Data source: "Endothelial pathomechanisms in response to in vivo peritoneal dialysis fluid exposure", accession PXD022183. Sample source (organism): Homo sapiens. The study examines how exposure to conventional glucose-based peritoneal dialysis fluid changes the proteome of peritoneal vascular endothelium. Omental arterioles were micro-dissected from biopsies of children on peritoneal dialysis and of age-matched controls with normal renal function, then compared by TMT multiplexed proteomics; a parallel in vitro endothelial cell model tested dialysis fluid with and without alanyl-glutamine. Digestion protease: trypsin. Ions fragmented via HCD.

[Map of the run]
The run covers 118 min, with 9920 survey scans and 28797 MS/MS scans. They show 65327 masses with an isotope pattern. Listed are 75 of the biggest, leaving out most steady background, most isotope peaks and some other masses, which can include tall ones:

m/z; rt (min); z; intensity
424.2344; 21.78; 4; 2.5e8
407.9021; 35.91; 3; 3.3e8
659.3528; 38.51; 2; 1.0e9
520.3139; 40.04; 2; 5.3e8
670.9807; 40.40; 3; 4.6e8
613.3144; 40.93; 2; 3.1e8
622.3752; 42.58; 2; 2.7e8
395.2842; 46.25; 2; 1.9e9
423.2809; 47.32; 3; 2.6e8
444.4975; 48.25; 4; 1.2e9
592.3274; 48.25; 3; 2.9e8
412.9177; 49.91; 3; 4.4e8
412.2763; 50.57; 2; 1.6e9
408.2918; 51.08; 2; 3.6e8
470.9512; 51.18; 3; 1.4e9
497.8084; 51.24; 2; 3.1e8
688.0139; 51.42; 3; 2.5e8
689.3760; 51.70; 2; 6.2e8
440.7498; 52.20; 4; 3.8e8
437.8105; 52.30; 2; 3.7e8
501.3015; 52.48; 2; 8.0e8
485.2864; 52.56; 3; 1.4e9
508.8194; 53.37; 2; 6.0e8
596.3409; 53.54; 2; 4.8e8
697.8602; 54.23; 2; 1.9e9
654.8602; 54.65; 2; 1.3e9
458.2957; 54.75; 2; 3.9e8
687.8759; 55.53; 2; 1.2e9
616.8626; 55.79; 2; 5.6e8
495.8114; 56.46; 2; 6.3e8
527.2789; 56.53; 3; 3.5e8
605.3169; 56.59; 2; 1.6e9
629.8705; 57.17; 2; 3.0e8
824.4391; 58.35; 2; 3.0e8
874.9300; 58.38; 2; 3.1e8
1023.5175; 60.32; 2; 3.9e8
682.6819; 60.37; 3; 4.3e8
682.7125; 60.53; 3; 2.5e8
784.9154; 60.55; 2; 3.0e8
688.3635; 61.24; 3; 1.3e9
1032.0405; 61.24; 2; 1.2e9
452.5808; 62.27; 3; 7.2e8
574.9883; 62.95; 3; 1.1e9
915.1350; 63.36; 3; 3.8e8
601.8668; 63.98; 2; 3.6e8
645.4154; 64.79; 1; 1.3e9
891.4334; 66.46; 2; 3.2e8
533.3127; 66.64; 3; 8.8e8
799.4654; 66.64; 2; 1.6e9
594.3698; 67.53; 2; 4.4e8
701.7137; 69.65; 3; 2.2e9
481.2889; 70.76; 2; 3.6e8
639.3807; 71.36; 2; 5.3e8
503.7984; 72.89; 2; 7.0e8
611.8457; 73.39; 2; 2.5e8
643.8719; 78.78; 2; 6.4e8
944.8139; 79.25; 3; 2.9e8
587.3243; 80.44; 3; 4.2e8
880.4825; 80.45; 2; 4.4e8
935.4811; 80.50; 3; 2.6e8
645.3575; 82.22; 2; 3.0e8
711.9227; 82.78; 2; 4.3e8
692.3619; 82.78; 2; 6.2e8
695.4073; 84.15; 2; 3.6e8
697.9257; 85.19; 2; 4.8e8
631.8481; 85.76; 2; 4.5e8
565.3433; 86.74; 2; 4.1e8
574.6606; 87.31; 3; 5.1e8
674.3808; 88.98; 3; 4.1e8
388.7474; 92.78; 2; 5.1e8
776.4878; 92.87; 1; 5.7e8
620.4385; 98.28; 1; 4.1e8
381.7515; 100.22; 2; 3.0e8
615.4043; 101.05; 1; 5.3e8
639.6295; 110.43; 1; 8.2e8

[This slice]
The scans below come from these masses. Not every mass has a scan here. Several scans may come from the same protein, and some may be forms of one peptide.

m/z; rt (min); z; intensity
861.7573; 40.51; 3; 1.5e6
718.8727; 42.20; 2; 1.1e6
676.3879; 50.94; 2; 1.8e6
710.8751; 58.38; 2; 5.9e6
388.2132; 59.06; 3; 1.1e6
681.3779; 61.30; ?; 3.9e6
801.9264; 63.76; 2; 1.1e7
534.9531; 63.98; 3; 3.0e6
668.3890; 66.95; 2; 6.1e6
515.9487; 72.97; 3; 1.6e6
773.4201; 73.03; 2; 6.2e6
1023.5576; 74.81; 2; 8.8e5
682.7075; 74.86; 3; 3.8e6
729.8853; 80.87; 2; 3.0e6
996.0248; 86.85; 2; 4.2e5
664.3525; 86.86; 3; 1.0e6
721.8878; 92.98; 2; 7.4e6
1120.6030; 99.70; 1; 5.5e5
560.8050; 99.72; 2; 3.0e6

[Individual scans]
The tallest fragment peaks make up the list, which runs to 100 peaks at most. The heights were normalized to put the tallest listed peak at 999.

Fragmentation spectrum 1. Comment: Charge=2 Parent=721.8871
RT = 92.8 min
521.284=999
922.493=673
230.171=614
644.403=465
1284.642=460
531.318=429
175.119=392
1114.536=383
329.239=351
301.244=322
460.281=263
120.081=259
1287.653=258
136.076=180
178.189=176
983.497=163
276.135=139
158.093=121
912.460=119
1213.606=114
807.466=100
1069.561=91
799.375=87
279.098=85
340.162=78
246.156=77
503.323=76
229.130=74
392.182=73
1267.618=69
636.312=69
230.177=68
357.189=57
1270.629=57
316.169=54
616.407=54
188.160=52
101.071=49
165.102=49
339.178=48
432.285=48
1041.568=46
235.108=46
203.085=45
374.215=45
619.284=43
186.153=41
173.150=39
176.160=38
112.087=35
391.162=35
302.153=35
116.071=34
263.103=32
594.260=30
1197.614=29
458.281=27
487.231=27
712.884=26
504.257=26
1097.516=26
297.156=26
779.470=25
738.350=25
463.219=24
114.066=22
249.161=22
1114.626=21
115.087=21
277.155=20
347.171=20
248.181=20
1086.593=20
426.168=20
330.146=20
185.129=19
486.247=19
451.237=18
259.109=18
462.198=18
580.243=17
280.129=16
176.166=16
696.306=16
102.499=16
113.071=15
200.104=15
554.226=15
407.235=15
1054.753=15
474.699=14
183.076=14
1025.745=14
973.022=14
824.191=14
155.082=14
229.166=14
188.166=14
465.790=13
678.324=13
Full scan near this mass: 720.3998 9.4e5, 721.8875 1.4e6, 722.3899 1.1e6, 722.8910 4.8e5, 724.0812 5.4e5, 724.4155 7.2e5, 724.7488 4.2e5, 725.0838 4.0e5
Peak identities: y_4 = 521.284, b_6 = 922.493, cleaved tag = 230.171, b_4 = 644.403, b_3 = 531.318, y_1 = 175.119, y_9 = 1114.536, b_1 = 329.239, a_1 = 301.244, b_2 = 460.281, F immonium = 120.081, Y immonium = 136.076, y_8 = 983.497, internal-FQ = 276.135, y_1-NH3 = 158.093, y_7 = 912.460, b_5 = 807.466, b_7 = 1069.561, y_6 = 799.375, internal-YD = 279.098, y_2 = 246.156, a_3 = 503.323, y_2-NH3 = 229.130, internal-LYD = 392.182, y_5 = 636.312, y_3-NH3 = 357.189, internal-MAL = 316.169, a_4 = 616.407, Q immonium = 101.071, a_2 = 432.285, a_7 = 1041.568, internal-DF-CO = 235.108, internal-MA = 203.085, y_3 = 374.215, y_5-NH3 = 619.284, R-NH3 immonium = 112.087, internal-DFQ = 391.162, internal-DF = 263.103, b_8 = 1197.614, precursor-H2O²⁺ = 712.884, y_4-NH3 = 504.257, y_9-NH3 = 1097.516, a_5 = 779.470, internal-ALYD = 463.219, internal-LY-CO = 249.161, internal-LY = 277.155, internal-FQA = 347.171, internal-YDF = 426.168, internal-AL = 185.129, internal-DFQA = 462.198, internal-QA = 200.104, internal-YDFQ = 554.226
Peptide call: [+229.1629]-VMALYDFQAR - 99%
Protein: Spectrin alpha chain, erythrocytic 1 (SPTA1, P02549)

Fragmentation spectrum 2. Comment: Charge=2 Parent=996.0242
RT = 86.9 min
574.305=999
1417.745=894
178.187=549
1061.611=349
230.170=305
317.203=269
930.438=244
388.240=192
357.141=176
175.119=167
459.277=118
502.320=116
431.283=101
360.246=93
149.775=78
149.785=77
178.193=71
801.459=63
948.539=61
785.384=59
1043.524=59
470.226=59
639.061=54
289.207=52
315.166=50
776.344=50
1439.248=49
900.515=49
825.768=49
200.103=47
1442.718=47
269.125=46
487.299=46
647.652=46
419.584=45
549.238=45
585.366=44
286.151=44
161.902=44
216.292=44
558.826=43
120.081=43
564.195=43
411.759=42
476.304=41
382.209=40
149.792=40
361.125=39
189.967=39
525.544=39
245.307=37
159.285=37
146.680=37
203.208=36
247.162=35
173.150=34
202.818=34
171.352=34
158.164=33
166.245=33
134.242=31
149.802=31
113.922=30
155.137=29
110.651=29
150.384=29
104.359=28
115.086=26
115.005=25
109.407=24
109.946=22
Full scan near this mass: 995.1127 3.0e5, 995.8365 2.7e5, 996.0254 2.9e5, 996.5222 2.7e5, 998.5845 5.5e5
Peak identities: b_4 = 574.305, y_13 = 1417.745, y_9 = 1061.611, cleaved tag = 230.170, b_1 = 317.203, b_8 = 930.438, b_2 = 388.240, internal-DPGS = 357.141, y_1 = 175.119, b_3 = 459.277, a_3 = 431.283, a_2 = 360.246, y_7 = 801.459, b_9 = 1043.524, internal-PGSDL = 470.226, a_1 = 289.207, internal-SVQ = 315.166, internal-QA = 200.103, y_4 = 487.299, y_2-NH3 = 286.151, F immonium = 120.081
Peptide call: [+229.1629]-SAADPGSDLFSVQALQR - 99%
Protein: Spectrin alpha chain, erythrocytic 1 (SPTA1, P02549)

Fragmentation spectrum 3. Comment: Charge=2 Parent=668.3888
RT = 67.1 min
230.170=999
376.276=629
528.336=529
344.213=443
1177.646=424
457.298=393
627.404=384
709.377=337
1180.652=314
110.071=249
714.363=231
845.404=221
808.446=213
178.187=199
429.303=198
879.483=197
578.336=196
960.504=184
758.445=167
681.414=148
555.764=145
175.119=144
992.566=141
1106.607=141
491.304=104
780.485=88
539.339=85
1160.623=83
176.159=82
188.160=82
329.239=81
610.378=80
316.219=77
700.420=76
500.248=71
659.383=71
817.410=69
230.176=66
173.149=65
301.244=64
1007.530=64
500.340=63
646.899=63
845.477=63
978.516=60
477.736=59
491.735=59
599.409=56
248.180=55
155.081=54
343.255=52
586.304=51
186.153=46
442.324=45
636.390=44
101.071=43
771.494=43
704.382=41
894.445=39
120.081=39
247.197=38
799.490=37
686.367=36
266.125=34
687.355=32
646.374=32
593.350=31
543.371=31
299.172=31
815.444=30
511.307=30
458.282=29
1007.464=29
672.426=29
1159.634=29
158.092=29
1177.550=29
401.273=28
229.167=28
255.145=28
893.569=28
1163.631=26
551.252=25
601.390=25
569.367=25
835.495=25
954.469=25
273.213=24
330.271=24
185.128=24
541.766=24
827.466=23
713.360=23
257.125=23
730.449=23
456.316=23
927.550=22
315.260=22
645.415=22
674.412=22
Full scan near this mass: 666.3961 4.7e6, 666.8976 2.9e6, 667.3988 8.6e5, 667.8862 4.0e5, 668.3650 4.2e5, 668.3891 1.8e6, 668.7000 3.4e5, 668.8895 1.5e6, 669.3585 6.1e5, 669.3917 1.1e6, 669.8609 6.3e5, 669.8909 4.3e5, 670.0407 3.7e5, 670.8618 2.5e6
Peak identities: cleaved tag = 230.170, y_1 = 376.276, b_3 = 528.336, b_1 = 344.213, b_2 = 457.298, b_4 = 627.404, y_4 = 709.377, y_5 = 808.446, a_2 = 429.303, y_6 = 879.483, y_3 = 578.336, b_7 = 960.504, b_5 = 758.445, y_7 = 992.566, y_2 = 491.304, b_4-NH3 = 610.378, a_1 = 316.219, precursor-H2O²⁺ = 659.383, a_3 = 500.340, b_6 = 845.477, a_4 = 599.409, b_3-NH3 = 511.307, internal-LA = 185.128, b_6-H2O = 827.466, a_5 = 730.449
Peptide call: [+229.1629]-NLAVMSDK[+229.1629] - 99%
Protein: Spectrin alpha chain, erythrocytic 1 (SPTA1, P02549)

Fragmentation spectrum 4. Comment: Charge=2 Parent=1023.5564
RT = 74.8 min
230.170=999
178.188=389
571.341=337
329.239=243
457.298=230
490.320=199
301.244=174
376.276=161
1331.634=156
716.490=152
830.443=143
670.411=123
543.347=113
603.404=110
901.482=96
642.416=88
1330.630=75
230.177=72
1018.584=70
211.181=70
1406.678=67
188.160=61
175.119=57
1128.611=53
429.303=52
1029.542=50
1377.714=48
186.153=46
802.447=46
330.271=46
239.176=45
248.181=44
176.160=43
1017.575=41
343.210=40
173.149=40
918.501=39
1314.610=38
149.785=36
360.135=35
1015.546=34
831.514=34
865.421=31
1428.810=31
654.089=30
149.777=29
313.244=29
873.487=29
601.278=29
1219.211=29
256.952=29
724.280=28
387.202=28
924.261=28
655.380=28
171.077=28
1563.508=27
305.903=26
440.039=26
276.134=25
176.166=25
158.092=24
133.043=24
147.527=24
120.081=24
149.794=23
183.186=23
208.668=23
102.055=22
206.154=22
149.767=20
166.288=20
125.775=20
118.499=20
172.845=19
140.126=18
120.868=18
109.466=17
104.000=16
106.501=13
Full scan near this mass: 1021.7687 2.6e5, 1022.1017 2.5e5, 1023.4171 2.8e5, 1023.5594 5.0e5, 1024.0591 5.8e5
Peak identities: cleaved tag = 230.170, b_3 = 571.341, b_1 = 329.239, b_2 = 457.298, y_2 = 490.320, a_1 = 301.244, y_1 = 376.276, y_4 = 716.490, b_5 = 830.443, b_4 = 670.411, a_3 = 543.347, y_3 = 603.404, b_6 = 901.482, a_4 = 642.416, b_10 = 1330.630, y_8-NH3 = 1128.611, a_2 = 429.303, b_7 = 1029.542, a_5 = 802.447, y_7 = 1017.575, internal-C[+57.0215]AQ = 360.135, y_5 = 831.514, a_6 = 873.487, C(cam) immonium = 133.043, E immonium = 102.055
Peptide call: [+229.1629]-VQNVC[+57.0215]AQGEDILNK[+229.1629] - 99%
Protein: Spectrin alpha chain, erythrocytic 1 (SPTA1, P02549)

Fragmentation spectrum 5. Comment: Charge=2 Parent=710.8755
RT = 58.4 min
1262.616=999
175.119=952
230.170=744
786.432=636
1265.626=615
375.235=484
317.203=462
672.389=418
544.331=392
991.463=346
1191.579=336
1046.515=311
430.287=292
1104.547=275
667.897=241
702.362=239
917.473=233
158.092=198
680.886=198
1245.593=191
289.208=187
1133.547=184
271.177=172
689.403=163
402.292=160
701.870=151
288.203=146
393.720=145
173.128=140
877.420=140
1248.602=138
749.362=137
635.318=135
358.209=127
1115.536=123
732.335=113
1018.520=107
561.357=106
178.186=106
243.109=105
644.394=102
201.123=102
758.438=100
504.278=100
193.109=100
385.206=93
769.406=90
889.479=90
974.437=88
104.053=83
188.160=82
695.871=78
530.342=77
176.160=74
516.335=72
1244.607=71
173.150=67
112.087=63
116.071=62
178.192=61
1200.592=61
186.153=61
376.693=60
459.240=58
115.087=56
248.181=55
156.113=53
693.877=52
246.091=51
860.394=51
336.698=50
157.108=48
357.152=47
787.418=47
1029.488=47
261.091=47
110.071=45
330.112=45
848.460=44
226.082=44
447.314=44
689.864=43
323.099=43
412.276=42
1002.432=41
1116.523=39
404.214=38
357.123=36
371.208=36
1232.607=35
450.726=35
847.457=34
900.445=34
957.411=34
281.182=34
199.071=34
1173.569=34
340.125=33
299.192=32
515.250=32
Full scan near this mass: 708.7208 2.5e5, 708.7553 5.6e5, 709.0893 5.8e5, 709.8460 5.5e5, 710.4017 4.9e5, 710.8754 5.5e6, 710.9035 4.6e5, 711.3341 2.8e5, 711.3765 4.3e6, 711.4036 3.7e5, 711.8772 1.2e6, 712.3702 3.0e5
Peak identities: y_1 = 175.119, cleaved tag = 230.170, b_5 = 786.432, y_3 = 375.235, b_1 = 317.203, b_4 = 672.389, b_3 = 544.331, y_8 = 991.463, b_7 = 1046.515, b_2 = 430.287, y_9 = 1104.547, precursor-NH3²⁺ = 702.362, b_6 = 917.473, y_1-NH3 = 158.092, a_1 = 289.208, b_8 = 1133.547, y_2-NH3 = 271.177, a_2 = 402.292, precursor-H2O²⁺ = 701.870, y_2 = 288.203, internal-SL-CO = 173.128, y_7 = 877.420, y_6 = 749.362, y_5 = 635.318, y_3-NH3 = 358.209, b_8-H2O = 1115.536, y_6-NH3 = 732.335, a_7 = 1018.520, internal-NQ = 243.109, a_4 = 644.394, internal-SL = 201.123, a_5 = 758.438, y_4 = 504.278, b_5-NH3 = 769.406, a_6 = 889.479, y_8-NH3 = 974.437, M immonium = 104.053, a_3 = 516.335, R-NH3 immonium = 112.087, internal-NM = 246.091, y_7-NH3 = 860.394, y_1-H2O = 157.108, internal-NQN = 357.152, b_7-NH3 = 1029.488, internal-ME = 261.091, b_2-H2O = 412.276, b_8-NH3 = 1116.523, b_6-NH3 = 900.445
Peptide call: [+229.1629]-SLNQNMESLR - 99%
Protein: Spectrin alpha chain, erythrocytic 1 (SPTA1, P02549)

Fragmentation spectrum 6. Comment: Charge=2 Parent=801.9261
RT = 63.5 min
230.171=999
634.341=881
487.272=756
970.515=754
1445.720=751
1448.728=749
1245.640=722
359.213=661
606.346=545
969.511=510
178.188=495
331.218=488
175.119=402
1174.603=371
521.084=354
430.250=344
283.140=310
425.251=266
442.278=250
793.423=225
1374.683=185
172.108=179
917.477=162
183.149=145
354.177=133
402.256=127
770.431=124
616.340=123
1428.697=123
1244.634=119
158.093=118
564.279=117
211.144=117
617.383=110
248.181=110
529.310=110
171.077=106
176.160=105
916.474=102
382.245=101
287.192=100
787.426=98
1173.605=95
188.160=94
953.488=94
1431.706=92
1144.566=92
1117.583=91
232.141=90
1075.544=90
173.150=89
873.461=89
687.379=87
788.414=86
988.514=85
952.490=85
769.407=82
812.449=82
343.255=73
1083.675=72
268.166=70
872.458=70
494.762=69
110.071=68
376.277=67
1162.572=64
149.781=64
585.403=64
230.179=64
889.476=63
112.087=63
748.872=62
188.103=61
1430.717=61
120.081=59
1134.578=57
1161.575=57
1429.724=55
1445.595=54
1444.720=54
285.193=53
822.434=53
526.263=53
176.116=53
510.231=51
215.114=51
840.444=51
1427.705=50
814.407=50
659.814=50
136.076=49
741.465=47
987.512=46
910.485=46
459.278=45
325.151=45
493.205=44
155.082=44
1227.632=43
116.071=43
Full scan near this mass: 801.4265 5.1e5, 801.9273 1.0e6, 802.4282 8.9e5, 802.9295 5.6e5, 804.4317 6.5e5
Peak identities: cleaved tag = 230.171, b_4 = 634.341, b_3 = 487.272, b_1 = 359.213, a_4 = 606.346, y_10 = 969.511, a_1 = 331.218, y_1 = 175.119, b_2 = 430.250, internal-PGQ = 283.140, y_4-NH3 = 425.251, y_4 = 442.278, internal-PGQA = 354.177, a_2 = 402.256, y_6 = 616.340, y_13 = 1244.634, y_1-NH3 = 158.093, y_5 = 529.310, b_7 = 916.474, y_12 = 1173.605, y_10-NH3+i = 953.488, y_2 = 232.141, y_7 = 687.379, b_6 = 788.414, y_10-NH3 = 952.490, internal-PLG = 268.166, y_9 = 872.458, b_10+i = 1162.572, R-NH3 immonium = 112.087, F immonium = 120.081, b_10 = 1161.575, y_2-NH3 = 215.114, b_8 = 987.512, a_3 = 459.278
Peptide call: [+229.1629]-EAGFPGQASSPLGR - 99%
Protein: Atypical kinase COQ8A, mitochondrial (COQ8A, Q8NI60)

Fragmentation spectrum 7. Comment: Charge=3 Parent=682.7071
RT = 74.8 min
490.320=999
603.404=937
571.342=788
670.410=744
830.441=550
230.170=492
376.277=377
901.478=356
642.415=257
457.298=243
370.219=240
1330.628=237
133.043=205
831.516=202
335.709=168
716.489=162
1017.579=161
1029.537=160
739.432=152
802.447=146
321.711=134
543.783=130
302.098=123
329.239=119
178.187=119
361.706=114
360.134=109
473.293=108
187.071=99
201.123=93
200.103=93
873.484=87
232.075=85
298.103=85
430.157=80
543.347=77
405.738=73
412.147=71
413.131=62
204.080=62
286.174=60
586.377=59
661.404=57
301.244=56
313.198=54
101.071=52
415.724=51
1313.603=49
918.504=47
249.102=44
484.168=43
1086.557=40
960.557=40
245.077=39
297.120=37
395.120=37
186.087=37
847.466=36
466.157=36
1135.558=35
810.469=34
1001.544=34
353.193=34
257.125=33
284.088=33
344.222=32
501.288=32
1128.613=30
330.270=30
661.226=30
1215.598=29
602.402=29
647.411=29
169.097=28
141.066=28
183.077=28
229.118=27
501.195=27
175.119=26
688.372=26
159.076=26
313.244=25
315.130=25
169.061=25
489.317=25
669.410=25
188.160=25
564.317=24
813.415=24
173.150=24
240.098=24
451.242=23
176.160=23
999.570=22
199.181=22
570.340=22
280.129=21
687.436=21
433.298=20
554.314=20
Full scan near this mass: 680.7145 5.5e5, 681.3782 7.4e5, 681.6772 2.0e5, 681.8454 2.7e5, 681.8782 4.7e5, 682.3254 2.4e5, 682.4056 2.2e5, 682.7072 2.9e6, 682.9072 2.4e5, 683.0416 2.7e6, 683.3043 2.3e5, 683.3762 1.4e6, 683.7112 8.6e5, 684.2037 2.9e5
The same neutral mass as scan 4, in a different charge state and at about the same time. Recurring here: scan 4's b_7, b_10, y_1, y_2, y_3, y_4, y_5 and y_7.
Peak identities: y_2 = 490.320, y_3 = 603.404, b_3 = 571.342, b_4 = 670.410, b_5 = 830.441, cleaved tag = 230.170, y_1 = 376.277, b_6 = 901.478, a_4 = 642.415, b_2 = 457.298, b_10 = 1330.628, C(cam) immonium = 133.043, y_5 = 831.516, y_4 = 716.489, y_7 = 1017.579, b_7 = 1029.537, a_5 = 802.447, internal-GED = 302.098, b_1 = 329.239, internal-C[+57.0215]AQ = 360.134, y_2-NH3 = 473.293, internal-GE = 187.071, internal-DI-CO = 201.123, internal-AQ = 200.103, a_6 = 873.484, internal-C[+57.0215]A = 232.075, internal-QGED = 430.157, a_3 = 543.347, internal-C[+57.0215]A-CO = 204.080, y_3-NH3 = 586.377, a_1 = 301.244, Q immonium = 101.071, b_10-NH3 = 1313.603, b_8 = 1086.557, y_6 = 960.557, internal-ED = 245.077, internal-QGE-H2O = 297.120, internal-QG = 186.087, a_7 = 1001.544, internal-AQG = 257.125, internal-GED-H2O = 284.088, y_8-NH3 = 1128.613, b_9 = 1215.598, internal-DI = 229.118, internal-GE-CO = 159.076, internal-QGE = 315.130, internal-GE-H2O = 169.061, y_8-H2O²⁺ = 564.317, b_5-NH3 = 813.415, y_7-H2O = 999.570, b_3-NH3 = 554.314
Peptide call: [+229.1629]-VQNVC[+57.0215]AQGEDILNK[+229.1629] - 99%
Protein: Spectrin alpha chain, erythrocytic 1 (SPTA1, P02549)

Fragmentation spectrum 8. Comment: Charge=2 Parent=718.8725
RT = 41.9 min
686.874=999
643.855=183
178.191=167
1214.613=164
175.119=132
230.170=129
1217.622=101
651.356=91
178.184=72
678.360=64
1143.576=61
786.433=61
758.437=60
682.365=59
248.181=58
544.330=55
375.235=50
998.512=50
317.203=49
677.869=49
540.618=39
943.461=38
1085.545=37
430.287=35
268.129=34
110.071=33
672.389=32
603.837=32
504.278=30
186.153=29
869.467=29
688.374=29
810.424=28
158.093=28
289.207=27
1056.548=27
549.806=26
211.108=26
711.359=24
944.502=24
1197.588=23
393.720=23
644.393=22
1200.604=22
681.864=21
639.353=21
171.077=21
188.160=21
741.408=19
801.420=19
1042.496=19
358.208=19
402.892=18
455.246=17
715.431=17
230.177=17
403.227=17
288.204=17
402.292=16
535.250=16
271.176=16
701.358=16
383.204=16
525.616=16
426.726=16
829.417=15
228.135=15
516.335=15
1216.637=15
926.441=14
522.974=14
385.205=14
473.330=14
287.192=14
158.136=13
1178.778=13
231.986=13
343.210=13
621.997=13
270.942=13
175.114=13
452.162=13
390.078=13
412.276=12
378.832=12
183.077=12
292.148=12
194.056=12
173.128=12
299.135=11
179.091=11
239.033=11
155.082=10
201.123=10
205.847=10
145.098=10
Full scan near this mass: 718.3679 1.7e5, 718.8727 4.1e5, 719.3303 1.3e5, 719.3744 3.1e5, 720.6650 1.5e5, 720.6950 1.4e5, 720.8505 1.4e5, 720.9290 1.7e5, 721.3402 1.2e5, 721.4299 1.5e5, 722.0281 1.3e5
Against scan 5, this peptide measures about 15.99 Da heavier. Shared peaks include scan 5's b_2, b_3, b_4, b_5, y_1, y_2, y_3 and y_4.
Peak identities: precursor-CH4SO²⁺ = 686.874, y_1 = 175.119, cleaved tag = 230.170, b_5 = 786.433, a_5 = 758.437, b_3 = 544.330, y_3 = 375.235, b_7-CH4SO = 998.512, b_1 = 317.203, y_8-CH4SO = 943.461, b_8-CH4SO = 1085.545, b_2 = 430.287, b_4 = 672.389, y_4 = 504.278, b_6-CH4SO = 869.467, y_1-NH3 = 158.093, a_1 = 289.207, y_9-CH4SO = 1056.548, a_4 = 644.393, y_3-NH3 = 358.208, y_2 = 288.204, a_2 = 402.292, y_2-NH3 = 271.176, y_6-CH4SO = 701.358, y_7-CH4SO = 829.417, a_3 = 516.335, b_2-H2O = 412.276
Peptide call: [+229.1629]-SLNQNM[+15.9949]ESLR - 90%
Protein: Spectrin alpha chain, erythrocytic 1 (SPTA1, P02549)

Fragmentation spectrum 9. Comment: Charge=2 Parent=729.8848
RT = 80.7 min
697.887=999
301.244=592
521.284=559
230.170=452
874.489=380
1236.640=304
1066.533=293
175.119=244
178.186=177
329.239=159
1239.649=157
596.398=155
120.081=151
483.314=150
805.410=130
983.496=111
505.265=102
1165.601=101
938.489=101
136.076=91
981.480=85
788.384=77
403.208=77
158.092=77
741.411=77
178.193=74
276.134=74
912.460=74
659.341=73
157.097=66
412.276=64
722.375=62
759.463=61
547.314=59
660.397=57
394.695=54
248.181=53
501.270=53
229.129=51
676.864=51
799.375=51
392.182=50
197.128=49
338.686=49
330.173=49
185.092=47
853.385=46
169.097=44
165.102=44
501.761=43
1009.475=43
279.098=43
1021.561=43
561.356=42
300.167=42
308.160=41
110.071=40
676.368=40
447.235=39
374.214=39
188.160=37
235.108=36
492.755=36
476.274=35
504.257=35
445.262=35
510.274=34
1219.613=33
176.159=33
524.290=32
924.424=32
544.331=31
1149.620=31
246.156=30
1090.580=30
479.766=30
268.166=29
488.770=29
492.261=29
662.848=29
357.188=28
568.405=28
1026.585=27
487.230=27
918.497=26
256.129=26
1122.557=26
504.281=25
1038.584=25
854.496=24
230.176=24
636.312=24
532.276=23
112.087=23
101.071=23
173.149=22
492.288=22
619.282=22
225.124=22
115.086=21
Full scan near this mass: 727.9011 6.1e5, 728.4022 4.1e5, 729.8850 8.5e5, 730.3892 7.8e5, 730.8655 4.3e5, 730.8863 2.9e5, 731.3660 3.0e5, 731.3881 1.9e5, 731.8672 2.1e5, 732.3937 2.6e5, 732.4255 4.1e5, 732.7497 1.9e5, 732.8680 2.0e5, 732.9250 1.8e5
Relative to scan 1, the neutral mass is about 16.00 Da heavier. Recurring here: that scan's y_1, y_2, y_3, y_4, y_5, y_6, y_7 and y_8. Moved by the same mass: scan 1's b_2 to 476.274, b_3 to 547.314, b_4 to 660.397, b_6 to 938.489.
Peak identities: precursor-CH4SO²⁺ = 697.887, a_1 = 301.244, y_4 = 521.284, cleaved tag = 230.170, b_6-CH4SO = 874.489, y_9-CH4SO = 1066.533, y_1 = 175.119, b_1 = 329.239, b_4-CH4SO = 596.398, F immonium = 120.081, b_3-CH4SO = 483.314, y_8 = 983.496, b_6 = 938.489, Y immonium = 136.076, y_1-NH3 = 158.092, y_7 = 912.460, b_2-CH4SO = 412.276, b_5-CH4SO = 759.463, b_3 = 547.314, b_4 = 660.397, y_2-NH3 = 229.129, y_6 = 799.375, internal-LYD = 392.182, b_7-CH4SO = 1021.561, y_3 = 374.214, b_2 = 476.274, y_4-NH3 = 504.257, b_8-CH4SO = 1149.620, y_2 = 246.156, y_3-NH3 = 357.188, y_5 = 636.312, R-NH3 immonium = 112.087, Q immonium = 101.071, y_5-NH3 = 619.282
Peptide call: [+229.1629]-VM[+15.9949]ALYDFQAR - 99%
Protein: Spectrin alpha chain, erythrocytic 1 (SPTA1, P02549)

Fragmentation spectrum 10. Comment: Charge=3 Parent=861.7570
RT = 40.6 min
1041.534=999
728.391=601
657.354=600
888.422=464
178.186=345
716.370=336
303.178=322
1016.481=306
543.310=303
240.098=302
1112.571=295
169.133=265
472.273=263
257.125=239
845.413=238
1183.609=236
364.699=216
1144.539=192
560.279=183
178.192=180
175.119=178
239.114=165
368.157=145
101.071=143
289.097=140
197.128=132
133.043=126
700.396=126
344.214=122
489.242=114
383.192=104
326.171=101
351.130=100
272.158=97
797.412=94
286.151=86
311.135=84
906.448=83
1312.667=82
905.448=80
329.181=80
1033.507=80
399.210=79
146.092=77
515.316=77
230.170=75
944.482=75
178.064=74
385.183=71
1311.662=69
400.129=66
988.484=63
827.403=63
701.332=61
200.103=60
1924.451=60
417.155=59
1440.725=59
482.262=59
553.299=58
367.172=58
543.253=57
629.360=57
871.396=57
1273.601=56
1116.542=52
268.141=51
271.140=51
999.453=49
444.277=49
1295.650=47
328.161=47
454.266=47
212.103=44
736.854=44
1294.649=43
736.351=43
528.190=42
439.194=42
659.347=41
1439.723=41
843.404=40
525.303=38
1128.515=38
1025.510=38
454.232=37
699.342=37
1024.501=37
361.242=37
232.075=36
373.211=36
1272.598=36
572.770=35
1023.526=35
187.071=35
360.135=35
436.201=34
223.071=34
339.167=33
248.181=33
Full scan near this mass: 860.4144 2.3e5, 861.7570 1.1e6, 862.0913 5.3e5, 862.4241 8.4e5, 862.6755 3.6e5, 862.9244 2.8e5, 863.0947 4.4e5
Peak identities: y_10 = 1041.534, b_5 = 728.391, b_4 = 657.354, b_6 = 888.422, y_7 = 716.370, y_2 = 303.178, b_7 = 1016.481, b_3 = 543.310, y_11 = 1112.571, internal-PV-CO = 169.133, b_2 = 472.273, internal-QQ = 257.125, y_8 = 845.413, y_12 = 1183.609, b_8 = 1144.539, y_5 = 560.279, y_1 = 175.119, Q immonium = 101.071, internal-C[+57.0215]Q = 289.097, internal-PV = 197.128, C(cam) immonium = 133.043, a_5 = 700.396, b_1 = 344.214, y_4 = 489.242, internal-PVEG = 383.192, internal-PVE = 326.171, y_2-NH3 = 286.151, y_13+i = 1312.667, a_3 = 515.316, cleaved tag = 230.170, y_9 = 944.482, internal-QQQ = 385.183, y_13 = 1311.662, a_7 = 988.484, y_8-H2O = 827.403, internal-QA = 200.103, internal-C[+57.0215]QQ = 417.155, y_14+i = 1440.725, internal-PVEGV = 482.262, internal-PVEGVA = 553.299, y_5-NH3 = 543.253, a_4 = 629.360, b_6-NH3 = 871.396, a_8 = 1116.542, internal-QAA = 271.140, b_7-NH3 = 999.453, a_2 = 444.277, y_13-NH3+i = 1295.650, internal-QQA = 328.161, b_2-H2O = 454.266, y_13-NH3 = 1294.649, y_6 = 659.347, y_14 = 1439.723, b_3-H2O = 525.303, y_10-NH3+i = 1025.510, y_7-NH3 = 699.342, y_10-NH3 = 1024.501, internal-AC[+57.0215] = 232.075, b_9 = 1272.598, y_10-H2O = 1023.526, internal-EG = 187.071, internal-AC[+57.0215]Q = 360.135
Peptide call: [+229.1629]-NQANAC[+57.0215]QQQQAAPVEGVAGEQR - 99%
Protein: Spectrin alpha chain, erythrocytic 1 (SPTA1, P02549)

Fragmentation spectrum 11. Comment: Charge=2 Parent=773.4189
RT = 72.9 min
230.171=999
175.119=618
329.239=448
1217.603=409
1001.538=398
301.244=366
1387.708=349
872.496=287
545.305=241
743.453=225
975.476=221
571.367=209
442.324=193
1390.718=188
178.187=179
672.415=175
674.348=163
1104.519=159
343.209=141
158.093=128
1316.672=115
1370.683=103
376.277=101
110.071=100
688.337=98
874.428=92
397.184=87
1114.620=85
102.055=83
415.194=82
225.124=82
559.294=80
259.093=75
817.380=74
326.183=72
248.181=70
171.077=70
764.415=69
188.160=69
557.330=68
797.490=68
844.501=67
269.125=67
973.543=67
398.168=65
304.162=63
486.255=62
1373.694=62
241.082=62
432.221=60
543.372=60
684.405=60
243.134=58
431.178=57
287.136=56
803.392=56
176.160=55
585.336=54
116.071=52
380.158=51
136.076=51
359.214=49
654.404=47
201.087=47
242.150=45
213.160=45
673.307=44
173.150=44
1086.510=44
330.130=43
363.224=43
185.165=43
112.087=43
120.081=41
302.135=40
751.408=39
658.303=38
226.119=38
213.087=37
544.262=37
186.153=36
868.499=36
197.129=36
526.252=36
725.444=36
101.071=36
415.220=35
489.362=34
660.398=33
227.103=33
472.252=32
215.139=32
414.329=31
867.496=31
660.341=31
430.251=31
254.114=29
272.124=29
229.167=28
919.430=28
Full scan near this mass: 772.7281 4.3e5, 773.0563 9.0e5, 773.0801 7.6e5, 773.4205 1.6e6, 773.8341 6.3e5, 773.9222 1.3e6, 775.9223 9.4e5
Peak identities: cleaved tag = 230.171, y_1 = 175.119, b_1 = 329.239, y_10 = 1217.603, b_7 = 1001.538, a_1 = 301.244, b_6 = 872.496, y_4 = 545.305, b_5 = 743.453, y_8 = 975.476, b_3 = 571.367, b_2 = 442.324, b_4 = 672.415, y_5 = 674.348, y_9 = 1104.519, y_1-NH3 = 158.093, y_7 = 874.428, b_8 = 1114.620, E immonium = 102.055, y_3-NH3 = 415.194, internal-LE-H2O = 225.124, internal-EE = 259.093, precursor-H2O²⁺ = 764.415, a_6 = 844.501, a_7 = 973.543, y_2 = 304.162, internal-EE-H2O = 241.082, y_3 = 432.221, a_3 = 543.372, internal-LE = 243.134, internal-ETAE = 431.178, y_2-NH3 = 287.136, y_6 = 803.392, b_4-H2O = 654.404, internal-AE = 201.087, internal-IQ = 242.150, y_9-H2O = 1086.510, internal-AEE = 330.130, R-NH3 immonium = 112.087, internal-ETA = 302.135, b_5-H2O = 725.444, Q immonium = 101.071, internal-LETA = 415.220, internal-LE-CO = 215.139, a_2 = 414.329
Peptide call: [+229.1629]-VLETAEEIQER - 99%
Protein: Spectrin alpha chain, erythrocytic 1 (SPTA1, P02549)

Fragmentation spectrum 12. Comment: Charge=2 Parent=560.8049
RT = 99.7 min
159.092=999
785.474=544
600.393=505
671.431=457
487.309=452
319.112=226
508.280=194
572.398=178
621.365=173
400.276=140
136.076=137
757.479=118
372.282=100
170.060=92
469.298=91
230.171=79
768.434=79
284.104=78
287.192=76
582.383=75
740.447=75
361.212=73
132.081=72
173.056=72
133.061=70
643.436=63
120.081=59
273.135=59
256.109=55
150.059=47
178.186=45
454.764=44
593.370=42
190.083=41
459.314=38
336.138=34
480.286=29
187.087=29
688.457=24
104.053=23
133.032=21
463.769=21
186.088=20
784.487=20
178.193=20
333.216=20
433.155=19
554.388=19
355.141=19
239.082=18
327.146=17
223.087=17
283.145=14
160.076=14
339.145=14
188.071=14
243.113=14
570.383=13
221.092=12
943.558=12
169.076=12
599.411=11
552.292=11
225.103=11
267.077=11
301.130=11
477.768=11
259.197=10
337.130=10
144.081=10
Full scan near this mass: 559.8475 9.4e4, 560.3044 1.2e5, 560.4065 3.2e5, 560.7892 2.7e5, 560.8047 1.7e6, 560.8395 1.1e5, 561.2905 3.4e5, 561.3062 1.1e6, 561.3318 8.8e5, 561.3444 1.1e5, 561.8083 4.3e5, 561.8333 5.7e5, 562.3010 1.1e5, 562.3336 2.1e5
Peak identities: W immonium = 159.092, b_6 = 785.474, b_4 = 600.393, b_5 = 671.431, b_3 = 487.309, a_4 = 572.398, b_2 = 400.276, a_6 = 757.479, a_2 = 372.282, b_3-H2O = 469.298, cleaved tag = 230.171, b_1 = 287.192, b_4-H2O = 582.383, a_5 = 643.436, internal-NW-CO = 273.135, y_1 = 150.059, a_3 = 459.314, y_2 = 336.138, M immonium = 104.053, internal-AN = 186.088, y_3-NH3 = 433.155, precursor-NH3²⁺ = 552.292, internal-NW = 301.130, a_1 = 259.197
Peptide call: [+229.1629]-GISLANWM - 99%
Protein: Lysozyme C (LYZ, P61626)

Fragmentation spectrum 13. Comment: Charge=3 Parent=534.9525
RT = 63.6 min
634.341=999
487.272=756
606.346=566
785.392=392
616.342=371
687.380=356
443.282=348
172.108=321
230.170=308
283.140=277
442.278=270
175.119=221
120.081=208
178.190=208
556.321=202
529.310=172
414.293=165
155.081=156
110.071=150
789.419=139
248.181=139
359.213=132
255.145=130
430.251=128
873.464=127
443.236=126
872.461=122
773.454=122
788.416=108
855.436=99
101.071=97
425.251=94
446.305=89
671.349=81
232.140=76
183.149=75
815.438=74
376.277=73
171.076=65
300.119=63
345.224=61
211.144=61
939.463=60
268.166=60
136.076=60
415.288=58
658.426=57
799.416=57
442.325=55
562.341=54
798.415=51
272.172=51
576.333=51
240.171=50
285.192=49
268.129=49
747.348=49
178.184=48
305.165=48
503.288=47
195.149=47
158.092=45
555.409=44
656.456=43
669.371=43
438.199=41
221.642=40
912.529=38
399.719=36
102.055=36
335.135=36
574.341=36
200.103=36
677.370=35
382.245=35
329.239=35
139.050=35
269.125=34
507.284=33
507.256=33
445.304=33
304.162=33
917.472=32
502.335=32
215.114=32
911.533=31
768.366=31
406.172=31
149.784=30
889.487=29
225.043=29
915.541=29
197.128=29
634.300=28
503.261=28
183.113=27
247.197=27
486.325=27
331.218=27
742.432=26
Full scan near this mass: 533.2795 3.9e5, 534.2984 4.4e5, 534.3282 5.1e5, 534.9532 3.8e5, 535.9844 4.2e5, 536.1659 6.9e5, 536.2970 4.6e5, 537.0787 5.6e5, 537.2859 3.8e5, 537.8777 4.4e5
Same neutral mass as scan 6, at another charge and at about the same time. Shared peaks include scan 6's b_6, y_1, y_2, y_4, y_5, y_6, y_7 and y_9.
Peak identities: b_4 = 634.341, b_3 = 487.272, a_4 = 606.346, y_6 = 616.342, y_7 = 687.380, internal-QA-CO = 172.108, cleaved tag = 230.170, internal-PGQ = 283.140, y_4 = 442.278, y_1 = 175.119, F immonium = 120.081, y_5 = 529.310, internal-PG = 155.081, b_1 = 359.213, b_2 = 430.251, y_9+i = 873.464, y_9 = 872.461, b_6 = 788.416, y_9-NH3 = 855.436, Q immonium = 101.071, y_4-NH3 = 425.251, y_2 = 232.140, internal-PL-CO = 183.149, y_8 = 815.438, y_3 = 345.224, internal-PL = 211.144, internal-PLG = 268.166, y_8-NH3 = 798.415, y_1-NH3 = 158.092, y_7-H2O = 669.371, y_4²⁺ = 221.642, E immonium = 102.055, internal-QA = 200.103, y_2-NH3 = 215.114, a_1 = 331.218
Peptide call: [+229.1629]-EAGFPGQASSPLGR - 99%
Protein: Atypical kinase COQ8A, mitochondrial (COQ8A, Q8NI60)

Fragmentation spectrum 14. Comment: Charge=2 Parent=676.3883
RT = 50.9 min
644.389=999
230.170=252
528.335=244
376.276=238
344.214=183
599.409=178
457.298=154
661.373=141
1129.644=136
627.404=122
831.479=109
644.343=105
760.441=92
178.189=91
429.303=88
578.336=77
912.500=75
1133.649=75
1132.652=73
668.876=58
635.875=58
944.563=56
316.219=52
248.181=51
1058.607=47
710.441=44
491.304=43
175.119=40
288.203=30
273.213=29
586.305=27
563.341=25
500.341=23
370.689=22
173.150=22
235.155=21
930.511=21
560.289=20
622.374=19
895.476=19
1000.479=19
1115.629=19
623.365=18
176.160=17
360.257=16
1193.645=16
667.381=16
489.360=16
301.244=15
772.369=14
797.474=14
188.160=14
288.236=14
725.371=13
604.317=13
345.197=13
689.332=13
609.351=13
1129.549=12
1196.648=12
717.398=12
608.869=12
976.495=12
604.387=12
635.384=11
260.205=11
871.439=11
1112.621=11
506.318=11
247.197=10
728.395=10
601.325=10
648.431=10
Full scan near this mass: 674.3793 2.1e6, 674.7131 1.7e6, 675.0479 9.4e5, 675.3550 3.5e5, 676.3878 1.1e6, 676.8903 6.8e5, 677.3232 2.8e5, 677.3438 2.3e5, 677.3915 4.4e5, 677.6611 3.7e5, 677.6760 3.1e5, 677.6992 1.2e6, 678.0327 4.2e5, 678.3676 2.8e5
Relative to scan 3, the neutral mass is about 16.00 Da heavier. The peaks in common include scan 3's b_1, b_2, b_3, b_4, y_1, y_2 and y_3. Moved by the same mass: that scan's b_7 to 976.495, y_4 to 725.371, y_6 to 895.476.
Peak identities: precursor-CH4SO²⁺ = 644.389, cleaved tag = 230.170, b_3 = 528.335, y_1 = 376.276, b_1 = 344.214, a_4 = 599.409, b_2 = 457.298, y_4-CH4SO = 661.373, b_4 = 627.404, y_6-CH4SO = 831.479, y_5-CH4SO = 760.441, a_2 = 429.303, y_3 = 578.336, b_7-CH4SO = 912.500, y_7-CH4SO = 944.563, a_1 = 316.219, b_5-CH4SO = 710.441, y_2 = 491.304, a_3 = 500.341, y_6 = 895.476, precursor-H2O²⁺ = 667.381, b_6-CH4SO = 797.474, y_4 = 725.371, b_7 = 976.495
Peptide call: [+229.1629]-NLAVM[+15.9949]SDK[+229.1629] - 99%
Protein: Spectrin alpha chain, erythrocytic 1 (SPTA1, P02549)

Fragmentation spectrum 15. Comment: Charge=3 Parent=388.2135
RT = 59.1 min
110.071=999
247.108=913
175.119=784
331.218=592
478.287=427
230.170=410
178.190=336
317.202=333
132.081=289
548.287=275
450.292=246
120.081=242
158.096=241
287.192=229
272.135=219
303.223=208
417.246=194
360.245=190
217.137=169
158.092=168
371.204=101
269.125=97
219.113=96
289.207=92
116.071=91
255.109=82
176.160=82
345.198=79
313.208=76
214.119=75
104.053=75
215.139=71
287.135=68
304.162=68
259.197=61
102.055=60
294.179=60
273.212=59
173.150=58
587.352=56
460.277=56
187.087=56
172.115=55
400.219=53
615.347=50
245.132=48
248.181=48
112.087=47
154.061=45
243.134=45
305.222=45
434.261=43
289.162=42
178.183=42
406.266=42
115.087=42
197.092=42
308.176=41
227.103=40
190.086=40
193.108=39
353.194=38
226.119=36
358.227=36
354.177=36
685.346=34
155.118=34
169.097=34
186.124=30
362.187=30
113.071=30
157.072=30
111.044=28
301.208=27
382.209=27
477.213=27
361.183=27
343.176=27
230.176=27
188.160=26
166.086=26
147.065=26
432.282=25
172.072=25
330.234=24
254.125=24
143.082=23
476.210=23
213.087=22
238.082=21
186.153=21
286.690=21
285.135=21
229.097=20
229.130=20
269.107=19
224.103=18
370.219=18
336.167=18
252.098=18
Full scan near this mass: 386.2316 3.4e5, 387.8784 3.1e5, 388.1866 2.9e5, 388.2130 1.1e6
Peak identities: H immonium = 110.071, y_1 = 175.119, b_1 = 331.218, b_2 = 478.287, cleaved tag = 230.170, y_4 = 548.287, a_2 = 450.292, F immonium = 120.081, a_1 = 303.223, y_3 = 417.246, internal-ML-CO = 217.137, y_1-NH3 = 158.092, M immonium = 104.053, internal-LE-CO = 215.139, y_2-NH3 = 287.135, y_2 = 304.162, E immonium = 102.055, a_3 = 587.352, b_2-H2O = 460.277, y_3-NH3 = 400.219, b_3 = 615.347, internal-ML = 245.132, R-NH3 immonium = 112.087, internal-LE = 243.134, b_3²⁺ = 308.176, y_5 = 685.346, precursor-H2O³⁺ = 382.209, y_5²⁺ = 343.176, internal-FH = 285.135, internal-HM = 269.107
Peptide call: [+229.1629]-TFHMLER - 99%
Protein: Acidic fibroblast growth factor intracellular-binding protein (FIBP, O43427)

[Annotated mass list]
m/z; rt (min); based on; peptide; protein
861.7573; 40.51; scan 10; [+229.1629]-NQANAC[+57.0215]QQQQAAPVEGVAGEQR; SPTA1
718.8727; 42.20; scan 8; [+229.1629]-SLNQNM[+15.9949]ESLR; SPTA1
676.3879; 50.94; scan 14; [+229.1629]-NLAVM[+15.9949]SDK[+229.1629]; SPTA1
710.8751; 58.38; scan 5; [+229.1629]-SLNQNMESLR; SPTA1
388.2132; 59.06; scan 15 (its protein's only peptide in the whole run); [+229.1629]-TFHMLER; FIBP (rests on one peptide)
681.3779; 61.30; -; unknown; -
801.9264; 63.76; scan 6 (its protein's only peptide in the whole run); [+229.1629]-EAGFPGQASSPLGR; COQ8A (rests on one peptide)
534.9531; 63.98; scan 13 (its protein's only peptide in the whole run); [+229.1629]-EAGFPGQASSPLGR; COQ8A (rests on one peptide)
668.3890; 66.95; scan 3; [+229.1629]-NLAVMSDK[+229.1629]; SPTA1
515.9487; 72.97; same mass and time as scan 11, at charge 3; [+229.1629]-VLETAEEIQER; SPTA1
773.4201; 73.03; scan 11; [+229.1629]-VLETAEEIQER; SPTA1
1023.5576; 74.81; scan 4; [+229.1629]-VQNVC[+57.0215]AQGEDILNK[+229.1629]; SPTA1
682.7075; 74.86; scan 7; [+229.1629]-VQNVC[+57.0215]AQGEDILNK[+229.1629]; SPTA1
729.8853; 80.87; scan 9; [+229.1629]-VM[+15.9949]ALYDFQAR; SPTA1
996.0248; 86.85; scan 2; [+229.1629]-SAADPGSDLFSVQALQR; SPTA1
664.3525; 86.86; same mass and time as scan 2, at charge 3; [+229.1629]-SAADPGSDLFSVQALQR; SPTA1
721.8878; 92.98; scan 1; [+229.1629]-VMALYDFQAR; SPTA1
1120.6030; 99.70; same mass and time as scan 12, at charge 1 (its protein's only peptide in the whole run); [+229.1629]-GISLANWM; LYZ (rests on one peptide)
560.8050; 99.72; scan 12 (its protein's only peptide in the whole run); [+229.1629]-GISLANWM; LYZ (rests on one peptide)

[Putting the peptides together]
- Scans 1, 2, 3, 4, 5, 7, 8, 9, 10, 11 and 14: 7 peptides of Spectrin alpha chain, erythrocytic 1 (SPTA1, P02549). These scans cover residues 17-27, 312-319, 876-885, 960-991, 1207-1223 and 1875-1888 of its 2419 residues.